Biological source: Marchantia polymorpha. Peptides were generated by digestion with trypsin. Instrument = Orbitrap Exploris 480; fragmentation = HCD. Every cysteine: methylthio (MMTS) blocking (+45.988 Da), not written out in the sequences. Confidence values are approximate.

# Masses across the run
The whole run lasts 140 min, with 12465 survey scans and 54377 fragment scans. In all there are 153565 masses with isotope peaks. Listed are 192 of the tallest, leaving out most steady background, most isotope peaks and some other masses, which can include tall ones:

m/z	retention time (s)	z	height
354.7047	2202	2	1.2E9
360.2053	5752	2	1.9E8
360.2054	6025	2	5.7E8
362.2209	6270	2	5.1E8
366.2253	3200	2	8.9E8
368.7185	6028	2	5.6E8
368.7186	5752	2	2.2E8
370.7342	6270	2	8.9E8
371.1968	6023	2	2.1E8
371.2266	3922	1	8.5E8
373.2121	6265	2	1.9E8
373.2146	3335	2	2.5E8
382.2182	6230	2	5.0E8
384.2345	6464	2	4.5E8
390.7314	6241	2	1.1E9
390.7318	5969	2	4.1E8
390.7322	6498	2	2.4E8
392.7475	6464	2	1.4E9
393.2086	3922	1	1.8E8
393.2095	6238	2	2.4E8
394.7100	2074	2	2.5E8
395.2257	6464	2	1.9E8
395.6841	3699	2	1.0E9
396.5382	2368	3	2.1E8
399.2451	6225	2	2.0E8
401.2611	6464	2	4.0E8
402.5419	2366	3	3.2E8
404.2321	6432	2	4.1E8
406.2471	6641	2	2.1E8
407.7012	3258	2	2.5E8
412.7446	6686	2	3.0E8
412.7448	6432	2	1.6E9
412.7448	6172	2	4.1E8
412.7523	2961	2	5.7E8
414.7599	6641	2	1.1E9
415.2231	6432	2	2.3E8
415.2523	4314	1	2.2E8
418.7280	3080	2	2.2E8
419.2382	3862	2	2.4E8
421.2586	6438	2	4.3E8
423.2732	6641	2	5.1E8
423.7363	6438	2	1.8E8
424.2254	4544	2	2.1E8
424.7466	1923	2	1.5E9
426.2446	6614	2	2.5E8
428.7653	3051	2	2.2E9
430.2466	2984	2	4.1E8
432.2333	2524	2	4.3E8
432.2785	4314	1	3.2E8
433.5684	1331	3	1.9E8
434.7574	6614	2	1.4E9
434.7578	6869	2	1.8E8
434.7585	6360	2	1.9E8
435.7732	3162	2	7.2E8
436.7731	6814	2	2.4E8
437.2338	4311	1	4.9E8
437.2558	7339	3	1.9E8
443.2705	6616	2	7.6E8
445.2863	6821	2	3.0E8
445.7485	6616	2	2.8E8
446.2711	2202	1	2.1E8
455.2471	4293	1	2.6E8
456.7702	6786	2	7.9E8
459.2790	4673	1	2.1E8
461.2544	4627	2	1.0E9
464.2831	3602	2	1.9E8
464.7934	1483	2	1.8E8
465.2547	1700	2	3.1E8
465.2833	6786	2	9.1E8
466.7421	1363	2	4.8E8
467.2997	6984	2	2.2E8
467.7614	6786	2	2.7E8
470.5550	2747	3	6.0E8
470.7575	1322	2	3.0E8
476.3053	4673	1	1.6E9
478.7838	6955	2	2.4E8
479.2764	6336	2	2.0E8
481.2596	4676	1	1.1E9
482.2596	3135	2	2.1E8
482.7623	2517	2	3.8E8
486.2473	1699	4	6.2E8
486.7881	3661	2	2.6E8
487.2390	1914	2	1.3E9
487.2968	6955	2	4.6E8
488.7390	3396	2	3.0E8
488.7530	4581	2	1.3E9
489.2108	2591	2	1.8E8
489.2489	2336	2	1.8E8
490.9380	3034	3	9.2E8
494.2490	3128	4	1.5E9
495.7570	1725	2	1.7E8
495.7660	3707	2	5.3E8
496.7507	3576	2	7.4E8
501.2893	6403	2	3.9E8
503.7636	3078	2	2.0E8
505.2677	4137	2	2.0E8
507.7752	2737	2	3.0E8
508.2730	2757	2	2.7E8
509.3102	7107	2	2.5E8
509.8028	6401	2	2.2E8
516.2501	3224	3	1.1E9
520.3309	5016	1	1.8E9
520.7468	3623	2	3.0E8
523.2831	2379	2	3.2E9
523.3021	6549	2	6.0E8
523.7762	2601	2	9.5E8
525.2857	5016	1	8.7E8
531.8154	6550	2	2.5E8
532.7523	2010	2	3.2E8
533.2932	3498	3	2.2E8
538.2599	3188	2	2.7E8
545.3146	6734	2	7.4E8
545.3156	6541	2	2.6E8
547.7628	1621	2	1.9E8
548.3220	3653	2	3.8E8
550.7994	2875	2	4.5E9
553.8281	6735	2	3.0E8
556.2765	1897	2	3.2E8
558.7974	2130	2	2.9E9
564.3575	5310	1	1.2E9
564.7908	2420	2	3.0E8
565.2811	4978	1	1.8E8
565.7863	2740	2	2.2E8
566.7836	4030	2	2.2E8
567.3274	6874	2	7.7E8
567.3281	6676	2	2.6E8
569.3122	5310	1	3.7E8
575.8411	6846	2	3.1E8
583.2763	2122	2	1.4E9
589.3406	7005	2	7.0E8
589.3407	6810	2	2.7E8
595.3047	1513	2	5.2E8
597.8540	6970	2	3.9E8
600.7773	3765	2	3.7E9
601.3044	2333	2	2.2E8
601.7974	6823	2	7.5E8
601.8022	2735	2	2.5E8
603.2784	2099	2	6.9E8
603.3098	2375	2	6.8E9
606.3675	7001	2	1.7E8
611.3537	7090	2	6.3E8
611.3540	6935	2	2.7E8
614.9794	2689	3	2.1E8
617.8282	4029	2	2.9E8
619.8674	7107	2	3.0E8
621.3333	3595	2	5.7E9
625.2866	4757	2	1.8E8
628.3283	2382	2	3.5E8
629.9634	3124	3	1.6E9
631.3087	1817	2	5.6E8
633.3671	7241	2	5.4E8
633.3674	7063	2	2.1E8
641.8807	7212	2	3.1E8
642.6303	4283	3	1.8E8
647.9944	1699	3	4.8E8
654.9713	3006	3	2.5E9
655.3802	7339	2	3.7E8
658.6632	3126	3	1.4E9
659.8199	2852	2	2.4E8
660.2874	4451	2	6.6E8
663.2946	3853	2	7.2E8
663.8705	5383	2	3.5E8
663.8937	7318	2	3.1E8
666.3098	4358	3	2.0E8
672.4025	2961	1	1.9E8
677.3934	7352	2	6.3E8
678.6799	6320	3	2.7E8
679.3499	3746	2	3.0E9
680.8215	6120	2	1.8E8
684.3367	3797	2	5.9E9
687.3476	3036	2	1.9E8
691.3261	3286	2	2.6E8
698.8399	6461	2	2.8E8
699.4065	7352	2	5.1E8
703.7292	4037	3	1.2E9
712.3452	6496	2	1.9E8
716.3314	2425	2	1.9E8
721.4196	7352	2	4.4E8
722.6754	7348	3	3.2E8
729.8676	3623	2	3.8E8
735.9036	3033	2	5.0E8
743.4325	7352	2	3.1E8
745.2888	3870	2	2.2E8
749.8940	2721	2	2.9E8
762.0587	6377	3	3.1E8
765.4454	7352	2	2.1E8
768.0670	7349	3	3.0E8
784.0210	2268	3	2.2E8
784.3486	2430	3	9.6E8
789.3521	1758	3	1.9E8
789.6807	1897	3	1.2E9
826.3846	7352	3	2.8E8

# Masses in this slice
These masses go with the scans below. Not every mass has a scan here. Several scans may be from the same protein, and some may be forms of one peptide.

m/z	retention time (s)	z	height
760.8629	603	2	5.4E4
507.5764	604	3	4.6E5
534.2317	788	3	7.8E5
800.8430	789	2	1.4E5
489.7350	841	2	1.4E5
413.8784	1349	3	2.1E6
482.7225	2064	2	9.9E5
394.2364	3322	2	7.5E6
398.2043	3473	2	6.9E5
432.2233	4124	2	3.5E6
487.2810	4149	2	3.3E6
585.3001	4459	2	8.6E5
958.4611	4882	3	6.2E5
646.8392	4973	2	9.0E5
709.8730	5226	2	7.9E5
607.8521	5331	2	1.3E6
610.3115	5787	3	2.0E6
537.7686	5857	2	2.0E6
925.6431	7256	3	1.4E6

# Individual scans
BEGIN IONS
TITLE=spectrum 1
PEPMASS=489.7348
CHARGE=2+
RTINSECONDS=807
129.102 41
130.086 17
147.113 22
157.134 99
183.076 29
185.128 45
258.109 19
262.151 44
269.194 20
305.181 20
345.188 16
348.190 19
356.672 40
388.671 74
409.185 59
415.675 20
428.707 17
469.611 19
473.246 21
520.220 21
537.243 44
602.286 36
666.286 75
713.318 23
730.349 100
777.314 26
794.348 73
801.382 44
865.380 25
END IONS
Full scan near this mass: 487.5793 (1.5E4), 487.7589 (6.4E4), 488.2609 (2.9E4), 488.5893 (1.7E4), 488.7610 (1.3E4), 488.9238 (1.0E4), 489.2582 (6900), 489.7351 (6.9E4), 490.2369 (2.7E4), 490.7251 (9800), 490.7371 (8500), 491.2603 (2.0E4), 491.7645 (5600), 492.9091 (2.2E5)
Potential peptides:
1. LAQEQM(ox)SR (99%)
Protein: Uncharacterized protein (MARPO_0077s0006, A0A2R6WLH9)
Peak identities:
157.134: a2
185.128: b2
258.109: int QE
262.151: y2
345.188: y3-CH4SO
388.671: y6-H2O++
409.185: y3
473.246: y4-CH4SO
520.220: y4-NH3
537.243: y4
602.286: y5-CH4SO
666.286: y5
730.349: y6-CH4SO
777.314: y6-NH3
794.348: y6
801.382: y7-CH4SO
865.380: y7

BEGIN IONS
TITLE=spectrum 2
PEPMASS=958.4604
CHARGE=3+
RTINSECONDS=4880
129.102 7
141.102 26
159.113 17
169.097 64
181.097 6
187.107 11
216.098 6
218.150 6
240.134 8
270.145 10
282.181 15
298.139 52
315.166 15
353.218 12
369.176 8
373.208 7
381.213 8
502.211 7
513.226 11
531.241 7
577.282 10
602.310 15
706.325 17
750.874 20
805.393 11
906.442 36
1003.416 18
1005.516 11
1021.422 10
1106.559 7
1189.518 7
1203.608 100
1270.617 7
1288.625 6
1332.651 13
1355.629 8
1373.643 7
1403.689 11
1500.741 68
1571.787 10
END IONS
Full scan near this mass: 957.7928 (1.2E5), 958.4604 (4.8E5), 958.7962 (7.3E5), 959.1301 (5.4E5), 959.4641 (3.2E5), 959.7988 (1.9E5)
Potential peptides:
1. SVQSEMGGSSAPALAPAEPTVTVETEEAK (99%)
Protein: Nuclear/nucleolar GTPase 2 (AXG93_4343s1040, A0A176VU66)
Peak identities:
129.102: y1-H2O
159.113: a2
169.097: b2-H2O
187.107: b2
216.098: int QS
218.150: y2
240.134: int APA
282.181: int PAL
298.139: b3-NH3
315.166: b3
353.218: int APAL
369.176: int APAE
513.226: b5-H2O
531.241: b5
577.282: y5
602.310: y11++
706.325: y6
750.874: y14++
805.393: y7
906.442: y8
1003.416: b11-H2O
1005.516: y9
1021.422: b11
1106.559: y10
1189.518: b13
1203.608: y11
1332.651: y12
1355.629: b15-H2O
1373.643: b15
1403.689: y13
1500.741: y14
1571.787: y15

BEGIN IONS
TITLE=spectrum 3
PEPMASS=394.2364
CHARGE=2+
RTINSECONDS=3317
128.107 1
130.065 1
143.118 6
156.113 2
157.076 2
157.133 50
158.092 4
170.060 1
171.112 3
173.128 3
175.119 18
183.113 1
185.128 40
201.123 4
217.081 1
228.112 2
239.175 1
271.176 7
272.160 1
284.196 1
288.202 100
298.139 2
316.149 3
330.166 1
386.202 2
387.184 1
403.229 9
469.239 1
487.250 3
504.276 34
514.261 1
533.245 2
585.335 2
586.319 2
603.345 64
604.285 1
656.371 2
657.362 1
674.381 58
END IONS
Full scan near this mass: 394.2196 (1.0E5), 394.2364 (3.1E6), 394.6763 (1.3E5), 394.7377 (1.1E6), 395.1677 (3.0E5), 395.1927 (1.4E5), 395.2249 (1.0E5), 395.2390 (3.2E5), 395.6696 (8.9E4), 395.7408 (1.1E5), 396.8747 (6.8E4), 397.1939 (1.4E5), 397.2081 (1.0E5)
Potential peptides:
1. LAVTDLR (99%)
Protein: Uncharacterized protein (MARPO_0077s0006, A0A2R6WLH9)
Peak identities:
143.118: int AV-CO
157.133: a2
158.092: y1-NH3
171.112: int AV
173.128: int VT-CO
175.119: y1
183.113: int VT-H2O
185.128: b2
201.123: int VT
217.081: int TD
271.176: y2-NH3
272.160: int AVT
284.196: b3
288.202: y2
298.139: int VTD-H2O
316.149: int VTD
330.166: int TDL
386.202: y3-NH3
387.184: int AVTD
403.229: y3
487.250: y4-NH3
504.276: y4
585.335: y5-H2O
586.319: y5-NH3
603.345: y5
656.371: y6-H2O
657.362: y6-NH3
674.381: y6

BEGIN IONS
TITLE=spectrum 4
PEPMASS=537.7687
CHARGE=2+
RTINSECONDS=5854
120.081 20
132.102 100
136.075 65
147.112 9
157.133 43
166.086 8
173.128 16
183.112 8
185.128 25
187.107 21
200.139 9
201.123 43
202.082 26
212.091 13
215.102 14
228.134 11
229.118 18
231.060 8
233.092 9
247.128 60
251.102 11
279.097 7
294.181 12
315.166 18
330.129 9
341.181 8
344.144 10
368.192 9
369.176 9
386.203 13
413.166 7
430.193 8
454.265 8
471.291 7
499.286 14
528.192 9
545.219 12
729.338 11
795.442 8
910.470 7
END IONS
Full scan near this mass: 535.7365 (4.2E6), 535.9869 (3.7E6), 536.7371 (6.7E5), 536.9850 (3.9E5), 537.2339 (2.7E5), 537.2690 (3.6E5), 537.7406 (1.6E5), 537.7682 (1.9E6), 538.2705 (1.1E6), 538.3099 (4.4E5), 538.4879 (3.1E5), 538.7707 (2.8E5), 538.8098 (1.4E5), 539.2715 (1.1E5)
Potential peptides:
1. ALSNLDDVDL (95%)
Protein: SM/Sec1-family protein (AXG93_4831s1540, A0A176WAF1)
Peak identities:
132.102: y1
157.133: a2
173.128: int LS-CO
183.112: int LS-H2O
185.128: b2
187.107: int DV-CO
200.139: int NL-CO
201.123: int LS
202.082: int SN
215.102: int DV
228.134: int NL
229.118: y2-H2O
231.060: int DD
247.128: y2
315.166: int LSN
330.129: int DDV
344.144: int LDD
368.192: b4-H2O
369.176: b4-NH3
386.203: b4
430.193: int SNLD
471.291: a5
499.286: b5
729.338: b7

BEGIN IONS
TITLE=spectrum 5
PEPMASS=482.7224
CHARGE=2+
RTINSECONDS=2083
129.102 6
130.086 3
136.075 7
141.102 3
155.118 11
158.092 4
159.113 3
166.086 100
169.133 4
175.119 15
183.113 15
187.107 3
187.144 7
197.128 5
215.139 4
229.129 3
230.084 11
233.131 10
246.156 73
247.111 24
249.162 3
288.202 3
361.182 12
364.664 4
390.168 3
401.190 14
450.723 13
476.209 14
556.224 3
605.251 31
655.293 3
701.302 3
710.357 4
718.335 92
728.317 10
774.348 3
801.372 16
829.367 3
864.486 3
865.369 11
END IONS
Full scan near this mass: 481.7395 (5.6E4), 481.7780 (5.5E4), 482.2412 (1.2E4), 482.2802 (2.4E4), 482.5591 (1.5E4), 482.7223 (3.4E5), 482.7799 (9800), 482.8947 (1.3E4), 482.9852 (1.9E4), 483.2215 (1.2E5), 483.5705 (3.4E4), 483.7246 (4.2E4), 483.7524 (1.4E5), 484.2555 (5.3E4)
Potential peptides:
1. VM(ox)LEDDAR (99%)
Protein: Sec16 Sec23-binding domain-containing protein (AXG93_4259s1040, A0A176WS05)
Peak identities:
158.092: y1-NH3
175.119: y1
183.113: b2-CH4SO
229.129: y2-NH3
246.156: y2
247.111: b2
361.182: y3
390.168: int M(ox)LE
450.723: parent-CH4SO++
476.209: y4
605.251: y5
655.293: b6-CH4SO
701.302: y6-NH3
718.335: y6
801.372: y7-CH4SO
865.369: y7

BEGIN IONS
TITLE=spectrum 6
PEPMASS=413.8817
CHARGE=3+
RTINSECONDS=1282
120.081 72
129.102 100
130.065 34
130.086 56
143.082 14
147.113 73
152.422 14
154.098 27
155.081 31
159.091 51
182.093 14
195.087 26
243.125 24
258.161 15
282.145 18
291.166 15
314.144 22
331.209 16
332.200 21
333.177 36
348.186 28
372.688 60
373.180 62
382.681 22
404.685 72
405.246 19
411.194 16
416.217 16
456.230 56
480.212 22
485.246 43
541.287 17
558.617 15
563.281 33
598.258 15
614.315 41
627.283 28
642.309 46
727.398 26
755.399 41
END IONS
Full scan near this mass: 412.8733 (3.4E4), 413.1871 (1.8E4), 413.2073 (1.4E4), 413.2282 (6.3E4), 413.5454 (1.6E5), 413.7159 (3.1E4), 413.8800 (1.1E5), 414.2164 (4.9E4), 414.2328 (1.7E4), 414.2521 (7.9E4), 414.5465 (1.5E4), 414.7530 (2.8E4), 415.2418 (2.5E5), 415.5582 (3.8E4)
Potential peptides:
1. RQGNWLHGSGK (95%)
Protein: Uncharacterized protein (MARPO_0077s0006, A0A2R6WLH9)
Peak identities:
129.102: y1-H2O
130.086: y1-NH3
147.113: y1
159.091: immonium W
243.125: y5++
291.166: y3
348.186: y4
456.230: b4
485.246: y5
614.315: a5
642.309: b5
727.398: a6
755.399: b6

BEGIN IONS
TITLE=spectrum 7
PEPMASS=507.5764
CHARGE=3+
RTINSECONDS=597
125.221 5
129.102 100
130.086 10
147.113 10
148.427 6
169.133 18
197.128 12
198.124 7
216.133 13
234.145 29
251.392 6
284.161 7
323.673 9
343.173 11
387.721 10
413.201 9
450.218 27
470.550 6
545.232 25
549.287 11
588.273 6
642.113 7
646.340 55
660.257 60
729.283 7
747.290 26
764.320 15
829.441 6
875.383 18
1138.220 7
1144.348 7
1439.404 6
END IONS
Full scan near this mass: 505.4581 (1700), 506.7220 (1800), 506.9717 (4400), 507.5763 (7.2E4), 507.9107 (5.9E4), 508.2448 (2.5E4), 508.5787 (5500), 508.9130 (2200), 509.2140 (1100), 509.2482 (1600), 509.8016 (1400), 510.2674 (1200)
Potential peptides:
1. RADSDDSKPVSESK (99%)
Protein: Nuclear/nucleolar GTPase 2 (AXG93_4343s1040, A0A176VU66)
Peak identities:
129.102: y1-H2O
130.086: y1-NH3
147.113: y1
169.133: int PV-CO
197.128: int PV
216.133: y2-H2O
234.145: y2
284.161: int PVS
323.673: y6++
343.173: b3
387.721: y7++
413.201: int PVSE
450.218: y4
545.232: b5
549.287: y5
646.340: y6
660.257: b6
729.283: b7-H2O
747.290: b7
875.383: b8

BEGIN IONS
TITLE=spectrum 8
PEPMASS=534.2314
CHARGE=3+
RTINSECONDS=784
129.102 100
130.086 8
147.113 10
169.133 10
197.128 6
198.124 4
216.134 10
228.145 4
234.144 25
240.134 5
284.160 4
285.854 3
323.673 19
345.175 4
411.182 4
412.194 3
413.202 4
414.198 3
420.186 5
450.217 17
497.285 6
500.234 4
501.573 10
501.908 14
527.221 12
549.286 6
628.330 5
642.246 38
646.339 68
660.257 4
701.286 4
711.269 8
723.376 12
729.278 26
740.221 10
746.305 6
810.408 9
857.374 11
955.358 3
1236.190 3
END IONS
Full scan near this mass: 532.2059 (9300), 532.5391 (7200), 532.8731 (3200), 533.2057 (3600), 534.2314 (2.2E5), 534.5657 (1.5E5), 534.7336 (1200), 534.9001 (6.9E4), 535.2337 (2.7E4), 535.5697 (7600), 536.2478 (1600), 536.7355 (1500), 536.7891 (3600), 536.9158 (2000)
Compared with scan 7, this peptide measures about 79.97 Da heavier. Recurring here: scan 7's y1, y2, y4, y5, y6 and y6++. Shifted by that mass: scan 7's b6 to 740.221.
Potential peptides:
1. RADS(ph)DDSKPVSESK (95%)
Protein: Nuclear/nucleolar GTPase 2 (AXG93_4343s1040, A0A176VU66)
Peak identities:
129.102: y1-H2O
130.086: y1-NH3
147.113: y1
169.133: int PV-CO
197.128: int PV
216.134: y2-H2O
228.145: b2
234.144: y2
284.160: int PVS
323.673: y6++
345.175: y3-H2O
412.194: b4-H3PO4
413.202: int PVSE
450.217: y4
500.234: int PVSES
501.573: parent-H3PO4+++
501.908: parent-H3PO4+++ 13C
527.221: b5-H3PO4
549.286: y5
628.330: y6-H2O
642.246: b6-H3PO4
646.339: y6
729.278: b7-H3PO4
740.221: b6
857.374: b8-H3PO4

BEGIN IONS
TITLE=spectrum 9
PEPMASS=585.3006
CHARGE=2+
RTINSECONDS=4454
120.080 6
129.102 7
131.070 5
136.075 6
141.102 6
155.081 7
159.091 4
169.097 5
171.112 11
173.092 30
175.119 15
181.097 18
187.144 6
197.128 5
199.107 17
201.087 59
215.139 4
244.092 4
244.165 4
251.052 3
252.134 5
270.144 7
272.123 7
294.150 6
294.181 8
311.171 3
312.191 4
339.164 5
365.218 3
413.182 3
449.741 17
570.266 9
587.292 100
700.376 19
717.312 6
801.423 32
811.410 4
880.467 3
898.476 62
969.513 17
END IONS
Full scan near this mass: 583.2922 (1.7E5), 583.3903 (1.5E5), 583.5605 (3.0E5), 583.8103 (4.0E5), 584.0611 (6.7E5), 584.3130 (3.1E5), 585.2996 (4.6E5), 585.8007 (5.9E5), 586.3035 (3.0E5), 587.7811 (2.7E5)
Potential peptides:
1. AEAPTIPWER (99%)
Protein: Sec16 Sec23-binding domain-containing protein (AXG93_4259s1040, A0A176WS05)
Peak identities:
141.102: int AP-CO
159.091: immonium W
169.097: int AP
171.112: int PT-CO
173.092: a2
175.119: y1
181.097: int PT-H2O
187.144: int TI-CO
197.128: int TI-H2O
199.107: int PT
201.087: b2
215.139: int TI
252.134: int APT-H2O
270.144: int APT
272.123: b3
294.181: int PTI-H2O
312.191: int PTI
413.182: int PWE
449.741: y7++
570.266: y4-NH3
587.292: y4
700.376: y5
801.423: y6
880.467: y7-H2O
898.476: y7
969.513: y8

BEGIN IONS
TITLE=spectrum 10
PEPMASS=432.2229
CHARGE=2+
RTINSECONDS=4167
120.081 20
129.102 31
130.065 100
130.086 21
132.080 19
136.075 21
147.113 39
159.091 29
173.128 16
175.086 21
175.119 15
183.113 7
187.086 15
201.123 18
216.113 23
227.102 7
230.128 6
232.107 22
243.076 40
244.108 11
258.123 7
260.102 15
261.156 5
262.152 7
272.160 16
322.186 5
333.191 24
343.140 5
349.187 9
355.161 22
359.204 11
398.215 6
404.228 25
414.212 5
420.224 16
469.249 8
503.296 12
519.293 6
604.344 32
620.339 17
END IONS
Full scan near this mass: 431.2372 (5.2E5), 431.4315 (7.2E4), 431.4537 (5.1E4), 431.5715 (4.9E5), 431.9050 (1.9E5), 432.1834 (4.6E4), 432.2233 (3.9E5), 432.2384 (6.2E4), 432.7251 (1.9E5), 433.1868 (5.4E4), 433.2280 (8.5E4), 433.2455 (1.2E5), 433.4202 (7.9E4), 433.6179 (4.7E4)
Potential peptides: unknown

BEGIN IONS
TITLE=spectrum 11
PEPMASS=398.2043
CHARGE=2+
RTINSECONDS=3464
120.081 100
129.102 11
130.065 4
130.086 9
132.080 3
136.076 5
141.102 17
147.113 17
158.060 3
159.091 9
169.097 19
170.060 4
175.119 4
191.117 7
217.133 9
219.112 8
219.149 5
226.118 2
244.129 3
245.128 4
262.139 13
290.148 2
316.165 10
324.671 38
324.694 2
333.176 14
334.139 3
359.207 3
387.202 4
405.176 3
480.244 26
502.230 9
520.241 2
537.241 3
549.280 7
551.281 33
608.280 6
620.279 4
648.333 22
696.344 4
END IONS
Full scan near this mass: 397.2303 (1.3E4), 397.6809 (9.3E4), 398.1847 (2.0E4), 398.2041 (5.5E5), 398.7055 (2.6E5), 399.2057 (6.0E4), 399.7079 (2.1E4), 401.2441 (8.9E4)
Potential peptides:
1. FPAFADK (99%)
Protein: Isopropylmalate dehydrogenase-like domain-containing protein (AXG93_1913s1520, A0A176WIK8)
Peak identities:
120.081: immonium F
129.102: y1-H2O
130.086: y1-NH3
141.102: int PA-CO
147.113: y1
169.097: int PA
191.117: int AF-CO
217.133: a2
219.112: int AF
244.129: y2-H2O
245.128: b2
262.139: y2
290.148: int AFA
316.165: b3
324.671: y6++
333.176: y3
334.139: int FAD
387.202: int PAFA
405.176: int AFAD
480.244: y4
502.230: int PAFAD
551.281: y5
648.333: y6

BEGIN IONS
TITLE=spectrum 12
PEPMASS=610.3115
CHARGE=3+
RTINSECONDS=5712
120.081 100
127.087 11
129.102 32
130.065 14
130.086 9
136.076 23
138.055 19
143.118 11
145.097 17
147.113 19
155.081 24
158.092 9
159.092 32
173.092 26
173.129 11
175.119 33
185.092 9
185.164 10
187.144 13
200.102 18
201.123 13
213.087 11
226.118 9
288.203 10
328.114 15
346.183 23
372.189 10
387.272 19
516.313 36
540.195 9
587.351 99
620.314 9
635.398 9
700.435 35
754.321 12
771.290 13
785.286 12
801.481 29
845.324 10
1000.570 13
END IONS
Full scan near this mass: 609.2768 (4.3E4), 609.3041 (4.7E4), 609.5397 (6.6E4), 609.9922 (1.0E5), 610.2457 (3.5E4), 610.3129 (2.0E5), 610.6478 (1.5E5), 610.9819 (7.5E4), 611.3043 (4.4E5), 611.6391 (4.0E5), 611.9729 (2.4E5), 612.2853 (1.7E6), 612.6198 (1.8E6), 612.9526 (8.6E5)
Potential peptides:
1. TAAQLSPDDETIAEVLR (99%)
Protein: Uncharacterized protein (MARPO_0077s0006, A0A2R6WLH9)
Peak identities:
145.097: a2
155.081: b2-H2O
158.092: y1-NH3
173.092: b2
173.129: int LS-CO
175.119: y1
185.092: int SP
200.102: int AQ
201.123: int LS
213.087: int PD
226.118: b3-H2O
288.203: y2
328.114: int PDD
372.189: b4
387.272: y3
516.313: y4
587.351: y5
620.314: y11-H2O++
700.435: y6
801.481: y7

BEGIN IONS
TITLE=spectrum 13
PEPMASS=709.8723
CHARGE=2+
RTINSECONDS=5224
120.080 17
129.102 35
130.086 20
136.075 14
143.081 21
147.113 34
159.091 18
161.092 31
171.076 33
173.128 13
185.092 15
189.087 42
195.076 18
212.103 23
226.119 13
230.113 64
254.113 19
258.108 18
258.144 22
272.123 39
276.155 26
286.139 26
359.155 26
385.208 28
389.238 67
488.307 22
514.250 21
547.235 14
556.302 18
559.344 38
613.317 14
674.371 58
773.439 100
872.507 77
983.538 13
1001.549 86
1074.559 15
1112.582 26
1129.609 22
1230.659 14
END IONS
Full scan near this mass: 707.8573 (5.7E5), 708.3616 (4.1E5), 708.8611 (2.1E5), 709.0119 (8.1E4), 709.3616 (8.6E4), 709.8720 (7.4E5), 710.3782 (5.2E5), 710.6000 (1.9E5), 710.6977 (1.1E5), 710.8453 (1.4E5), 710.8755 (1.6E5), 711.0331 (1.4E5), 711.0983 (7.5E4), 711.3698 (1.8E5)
Potential peptides:
1. STTQEVVDAVLEK (99%)
Protein: Isopropylmalate dehydrogenase-like domain-containing protein (AXG93_1913s1520, A0A176WIK8)
Peak identities:
129.102: y1-H2O
130.086: y1-NH3
147.113: y1
161.092: a2
171.076: b2-H2O
189.087: b2
212.103: int TQ-H2O
230.113: int TQ
258.108: int QE
258.144: y2-H2O
272.123: b3-H2O
276.155: y2
286.139: int VDA
359.155: int TQE
385.208: int VVDA
389.238: y3
488.307: y4
547.235: b5
556.302: y10-H2O++
559.344: y5
674.371: y6
773.439: y7
872.507: y8
983.538: y9-H2O
1001.549: y9
1112.582: y10-NH3
1129.609: y10
1230.659: y11

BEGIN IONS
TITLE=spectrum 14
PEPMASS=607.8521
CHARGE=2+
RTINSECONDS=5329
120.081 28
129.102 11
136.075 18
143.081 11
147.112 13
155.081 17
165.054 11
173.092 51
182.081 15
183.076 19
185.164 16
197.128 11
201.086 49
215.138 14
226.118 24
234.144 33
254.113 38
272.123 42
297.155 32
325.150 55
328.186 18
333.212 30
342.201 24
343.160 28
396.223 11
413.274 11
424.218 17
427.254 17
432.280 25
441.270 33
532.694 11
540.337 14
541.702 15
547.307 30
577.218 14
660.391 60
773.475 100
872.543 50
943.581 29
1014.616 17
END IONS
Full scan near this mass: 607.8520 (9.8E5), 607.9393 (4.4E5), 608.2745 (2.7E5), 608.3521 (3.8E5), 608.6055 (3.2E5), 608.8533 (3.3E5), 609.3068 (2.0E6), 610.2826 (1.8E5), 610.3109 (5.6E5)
Potential peptides:
1. EAAAVILDVVSK (99%)
Protein: Nuclear/nucleolar GTPase 2 (AXG93_4343s1040, A0A176VU66)
Peak identities:
129.102: y1-H2O
143.081: int AA
147.112: y1
173.092: a2
183.076: b2-H2O
201.086: b2
234.144: y2
254.113: b3-H2O
272.123: b3
325.150: b4-H2O
328.186: int LDV
333.212: y3
342.201: int ILD
343.160: b4
424.218: b5-H2O
427.254: int LDVV
432.280: y4
441.270: int VILD
547.307: y5
660.391: y6
773.475: y7
872.543: y8
943.581: y9
1014.616: y10

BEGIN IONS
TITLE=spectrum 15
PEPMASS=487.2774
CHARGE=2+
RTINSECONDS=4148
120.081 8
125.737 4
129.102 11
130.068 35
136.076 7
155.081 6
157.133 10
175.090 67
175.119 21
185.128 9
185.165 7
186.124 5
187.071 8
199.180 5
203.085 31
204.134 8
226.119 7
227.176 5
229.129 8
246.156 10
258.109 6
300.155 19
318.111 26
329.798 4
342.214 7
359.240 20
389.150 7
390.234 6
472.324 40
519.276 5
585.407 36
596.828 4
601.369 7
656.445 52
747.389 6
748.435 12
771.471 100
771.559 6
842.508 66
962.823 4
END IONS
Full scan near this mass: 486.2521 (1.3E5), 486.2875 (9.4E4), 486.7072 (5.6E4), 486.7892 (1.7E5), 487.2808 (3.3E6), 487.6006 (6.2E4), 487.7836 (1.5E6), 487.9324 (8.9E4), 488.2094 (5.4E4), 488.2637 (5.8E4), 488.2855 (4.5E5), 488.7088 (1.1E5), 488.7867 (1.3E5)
Potential peptides:
1. MADALIIAR (99%)
Protein: Sec16 Sec23-binding domain-containing protein (AXG93_4259s1040, A0A176WS05)
Peak identities:
157.133: int AL-CO
175.090: a2
175.119: y1
185.128: int AL
187.071: int AD
199.180: int LI-CO
203.085: b2
227.176: int LI
229.129: y2-NH3
246.156: y2
258.109: int ADA
300.155: int DAL
318.111: b3
342.214: y3-NH3
359.240: y3
389.150: b4
472.324: y4
585.407: y5
656.445: y6
771.471: y7
842.508: y8

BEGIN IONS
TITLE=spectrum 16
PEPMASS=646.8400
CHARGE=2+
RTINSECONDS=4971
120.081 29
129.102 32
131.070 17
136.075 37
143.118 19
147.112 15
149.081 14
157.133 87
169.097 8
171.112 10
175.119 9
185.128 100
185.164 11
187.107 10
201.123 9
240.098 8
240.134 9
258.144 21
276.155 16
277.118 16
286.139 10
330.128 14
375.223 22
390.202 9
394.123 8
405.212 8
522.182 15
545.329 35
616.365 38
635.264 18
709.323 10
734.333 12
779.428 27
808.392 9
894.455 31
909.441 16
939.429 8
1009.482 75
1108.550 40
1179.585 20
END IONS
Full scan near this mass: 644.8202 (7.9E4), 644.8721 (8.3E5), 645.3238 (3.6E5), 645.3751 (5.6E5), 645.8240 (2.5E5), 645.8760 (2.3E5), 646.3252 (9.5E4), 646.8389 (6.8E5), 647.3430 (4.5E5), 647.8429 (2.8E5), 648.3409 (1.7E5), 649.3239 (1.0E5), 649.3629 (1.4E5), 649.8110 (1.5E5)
Potential peptides:
1. LAVDDYAGLVEK (99%)
Protein: Nuclear/nucleolar GTPase 2 (AXG93_4343s1040, A0A176VU66)
Peak identities:
129.102: y1-H2O
136.075: immonium Y
143.118: int AV-CO
147.112: y1
157.133: a2
171.112: int AV
185.128: b2
258.144: y2-H2O
276.155: y2
286.139: int AVD
330.128: int VDD
375.223: y3
394.123: int DDY
405.212: int YAGL
545.329: y5
616.365: y6
779.428: y7
894.455: y8
1009.482: y9
1108.550: y10
1179.585: y11

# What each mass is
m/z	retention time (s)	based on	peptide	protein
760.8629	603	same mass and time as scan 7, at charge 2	RADSDDSKPVSESK	Nuclear/nucleolar GTPase 2 (A0A176VU66)
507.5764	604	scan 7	RADSDDSKPVSESK	Nuclear/nucleolar GTPase 2 (A0A176VU66)
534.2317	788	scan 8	RADS(ph)DDSKPVSESK	Nuclear/nucleolar GTPase 2 (A0A176VU66)
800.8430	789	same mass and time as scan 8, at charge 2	RADS(ph)DDSKPVSESK	Nuclear/nucleolar GTPase 2 (A0A176VU66)
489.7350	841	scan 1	LAQEQM(ox)SR	Uncharacterized protein (A0A2R6WLH9)
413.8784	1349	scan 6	RQGNWLHGSGK	Uncharacterized protein (A0A2R6WLH9)
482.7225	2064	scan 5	VM(ox)LEDDAR	Sec16 Sec23-binding domain-containing protein (A0A176WS05)
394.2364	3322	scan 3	LAVTDLR	Uncharacterized protein (A0A2R6WLH9)
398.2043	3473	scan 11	FPAFADK	Isopropylmalate dehydrogenase-like domain-containing protein (A0A176WIK8)
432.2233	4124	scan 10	not assigned	-
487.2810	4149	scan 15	MADALIIAR	Sec16 Sec23-binding domain-containing protein (A0A176WS05)
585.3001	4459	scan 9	AEAPTIPWER	Sec16 Sec23-binding domain-containing protein (A0A176WS05)
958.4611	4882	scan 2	SVQSEMGGSSAPALAPAEPTVTVETEEAK	Nuclear/nucleolar GTPase 2 (A0A176VU66)
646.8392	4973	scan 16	LAVDDYAGLVEK	Nuclear/nucleolar GTPase 2 (A0A176VU66)
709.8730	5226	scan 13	STTQEVVDAVLEK	Isopropylmalate dehydrogenase-like domain-containing protein (A0A176WIK8)
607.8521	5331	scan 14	EAAAVILDVVSK	Nuclear/nucleolar GTPase 2 (A0A176VU66)
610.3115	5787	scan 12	TAAQLSPDDETIAEVLR	Uncharacterized protein (A0A2R6WLH9)
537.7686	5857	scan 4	ALSNLDDVDL	SM/Sec1-family protein (A0A176WAF1)
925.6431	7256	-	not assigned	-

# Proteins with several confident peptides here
- Scans 1, 3, 6 and 12: 4 peptides of Uncharacterized protein (MARPO_0077s0006, A0A2R6WLH9). These scans cover residues 12-19, 107-117 and 197-220 of its 536 residues.
- Scans 2, 7, 8, 14 and 16: 4 peptides of Nuclear/nucleolar GTPase 2 (AXG93_4343s1040, A0A176VU66). These scans cover residues 148-159, 492-503 and 578-620 of its 643 residues.
- Scans 5, 9 and 15: 3 peptides of Sec16 Sec23-binding domain-containing protein (AXG93_4259s1040, A0A176WS05). These scans cover residues 498-505, 646-654 and 861-870 of its 1229 residues.
- Scans 11 and 13: 2 peptides of Isopropylmalate dehydrogenase-like domain-containing protein (AXG93_1913s1520, A0A176WIK8). These scans cover residues 346-352 and 375-387 of its 390 residues.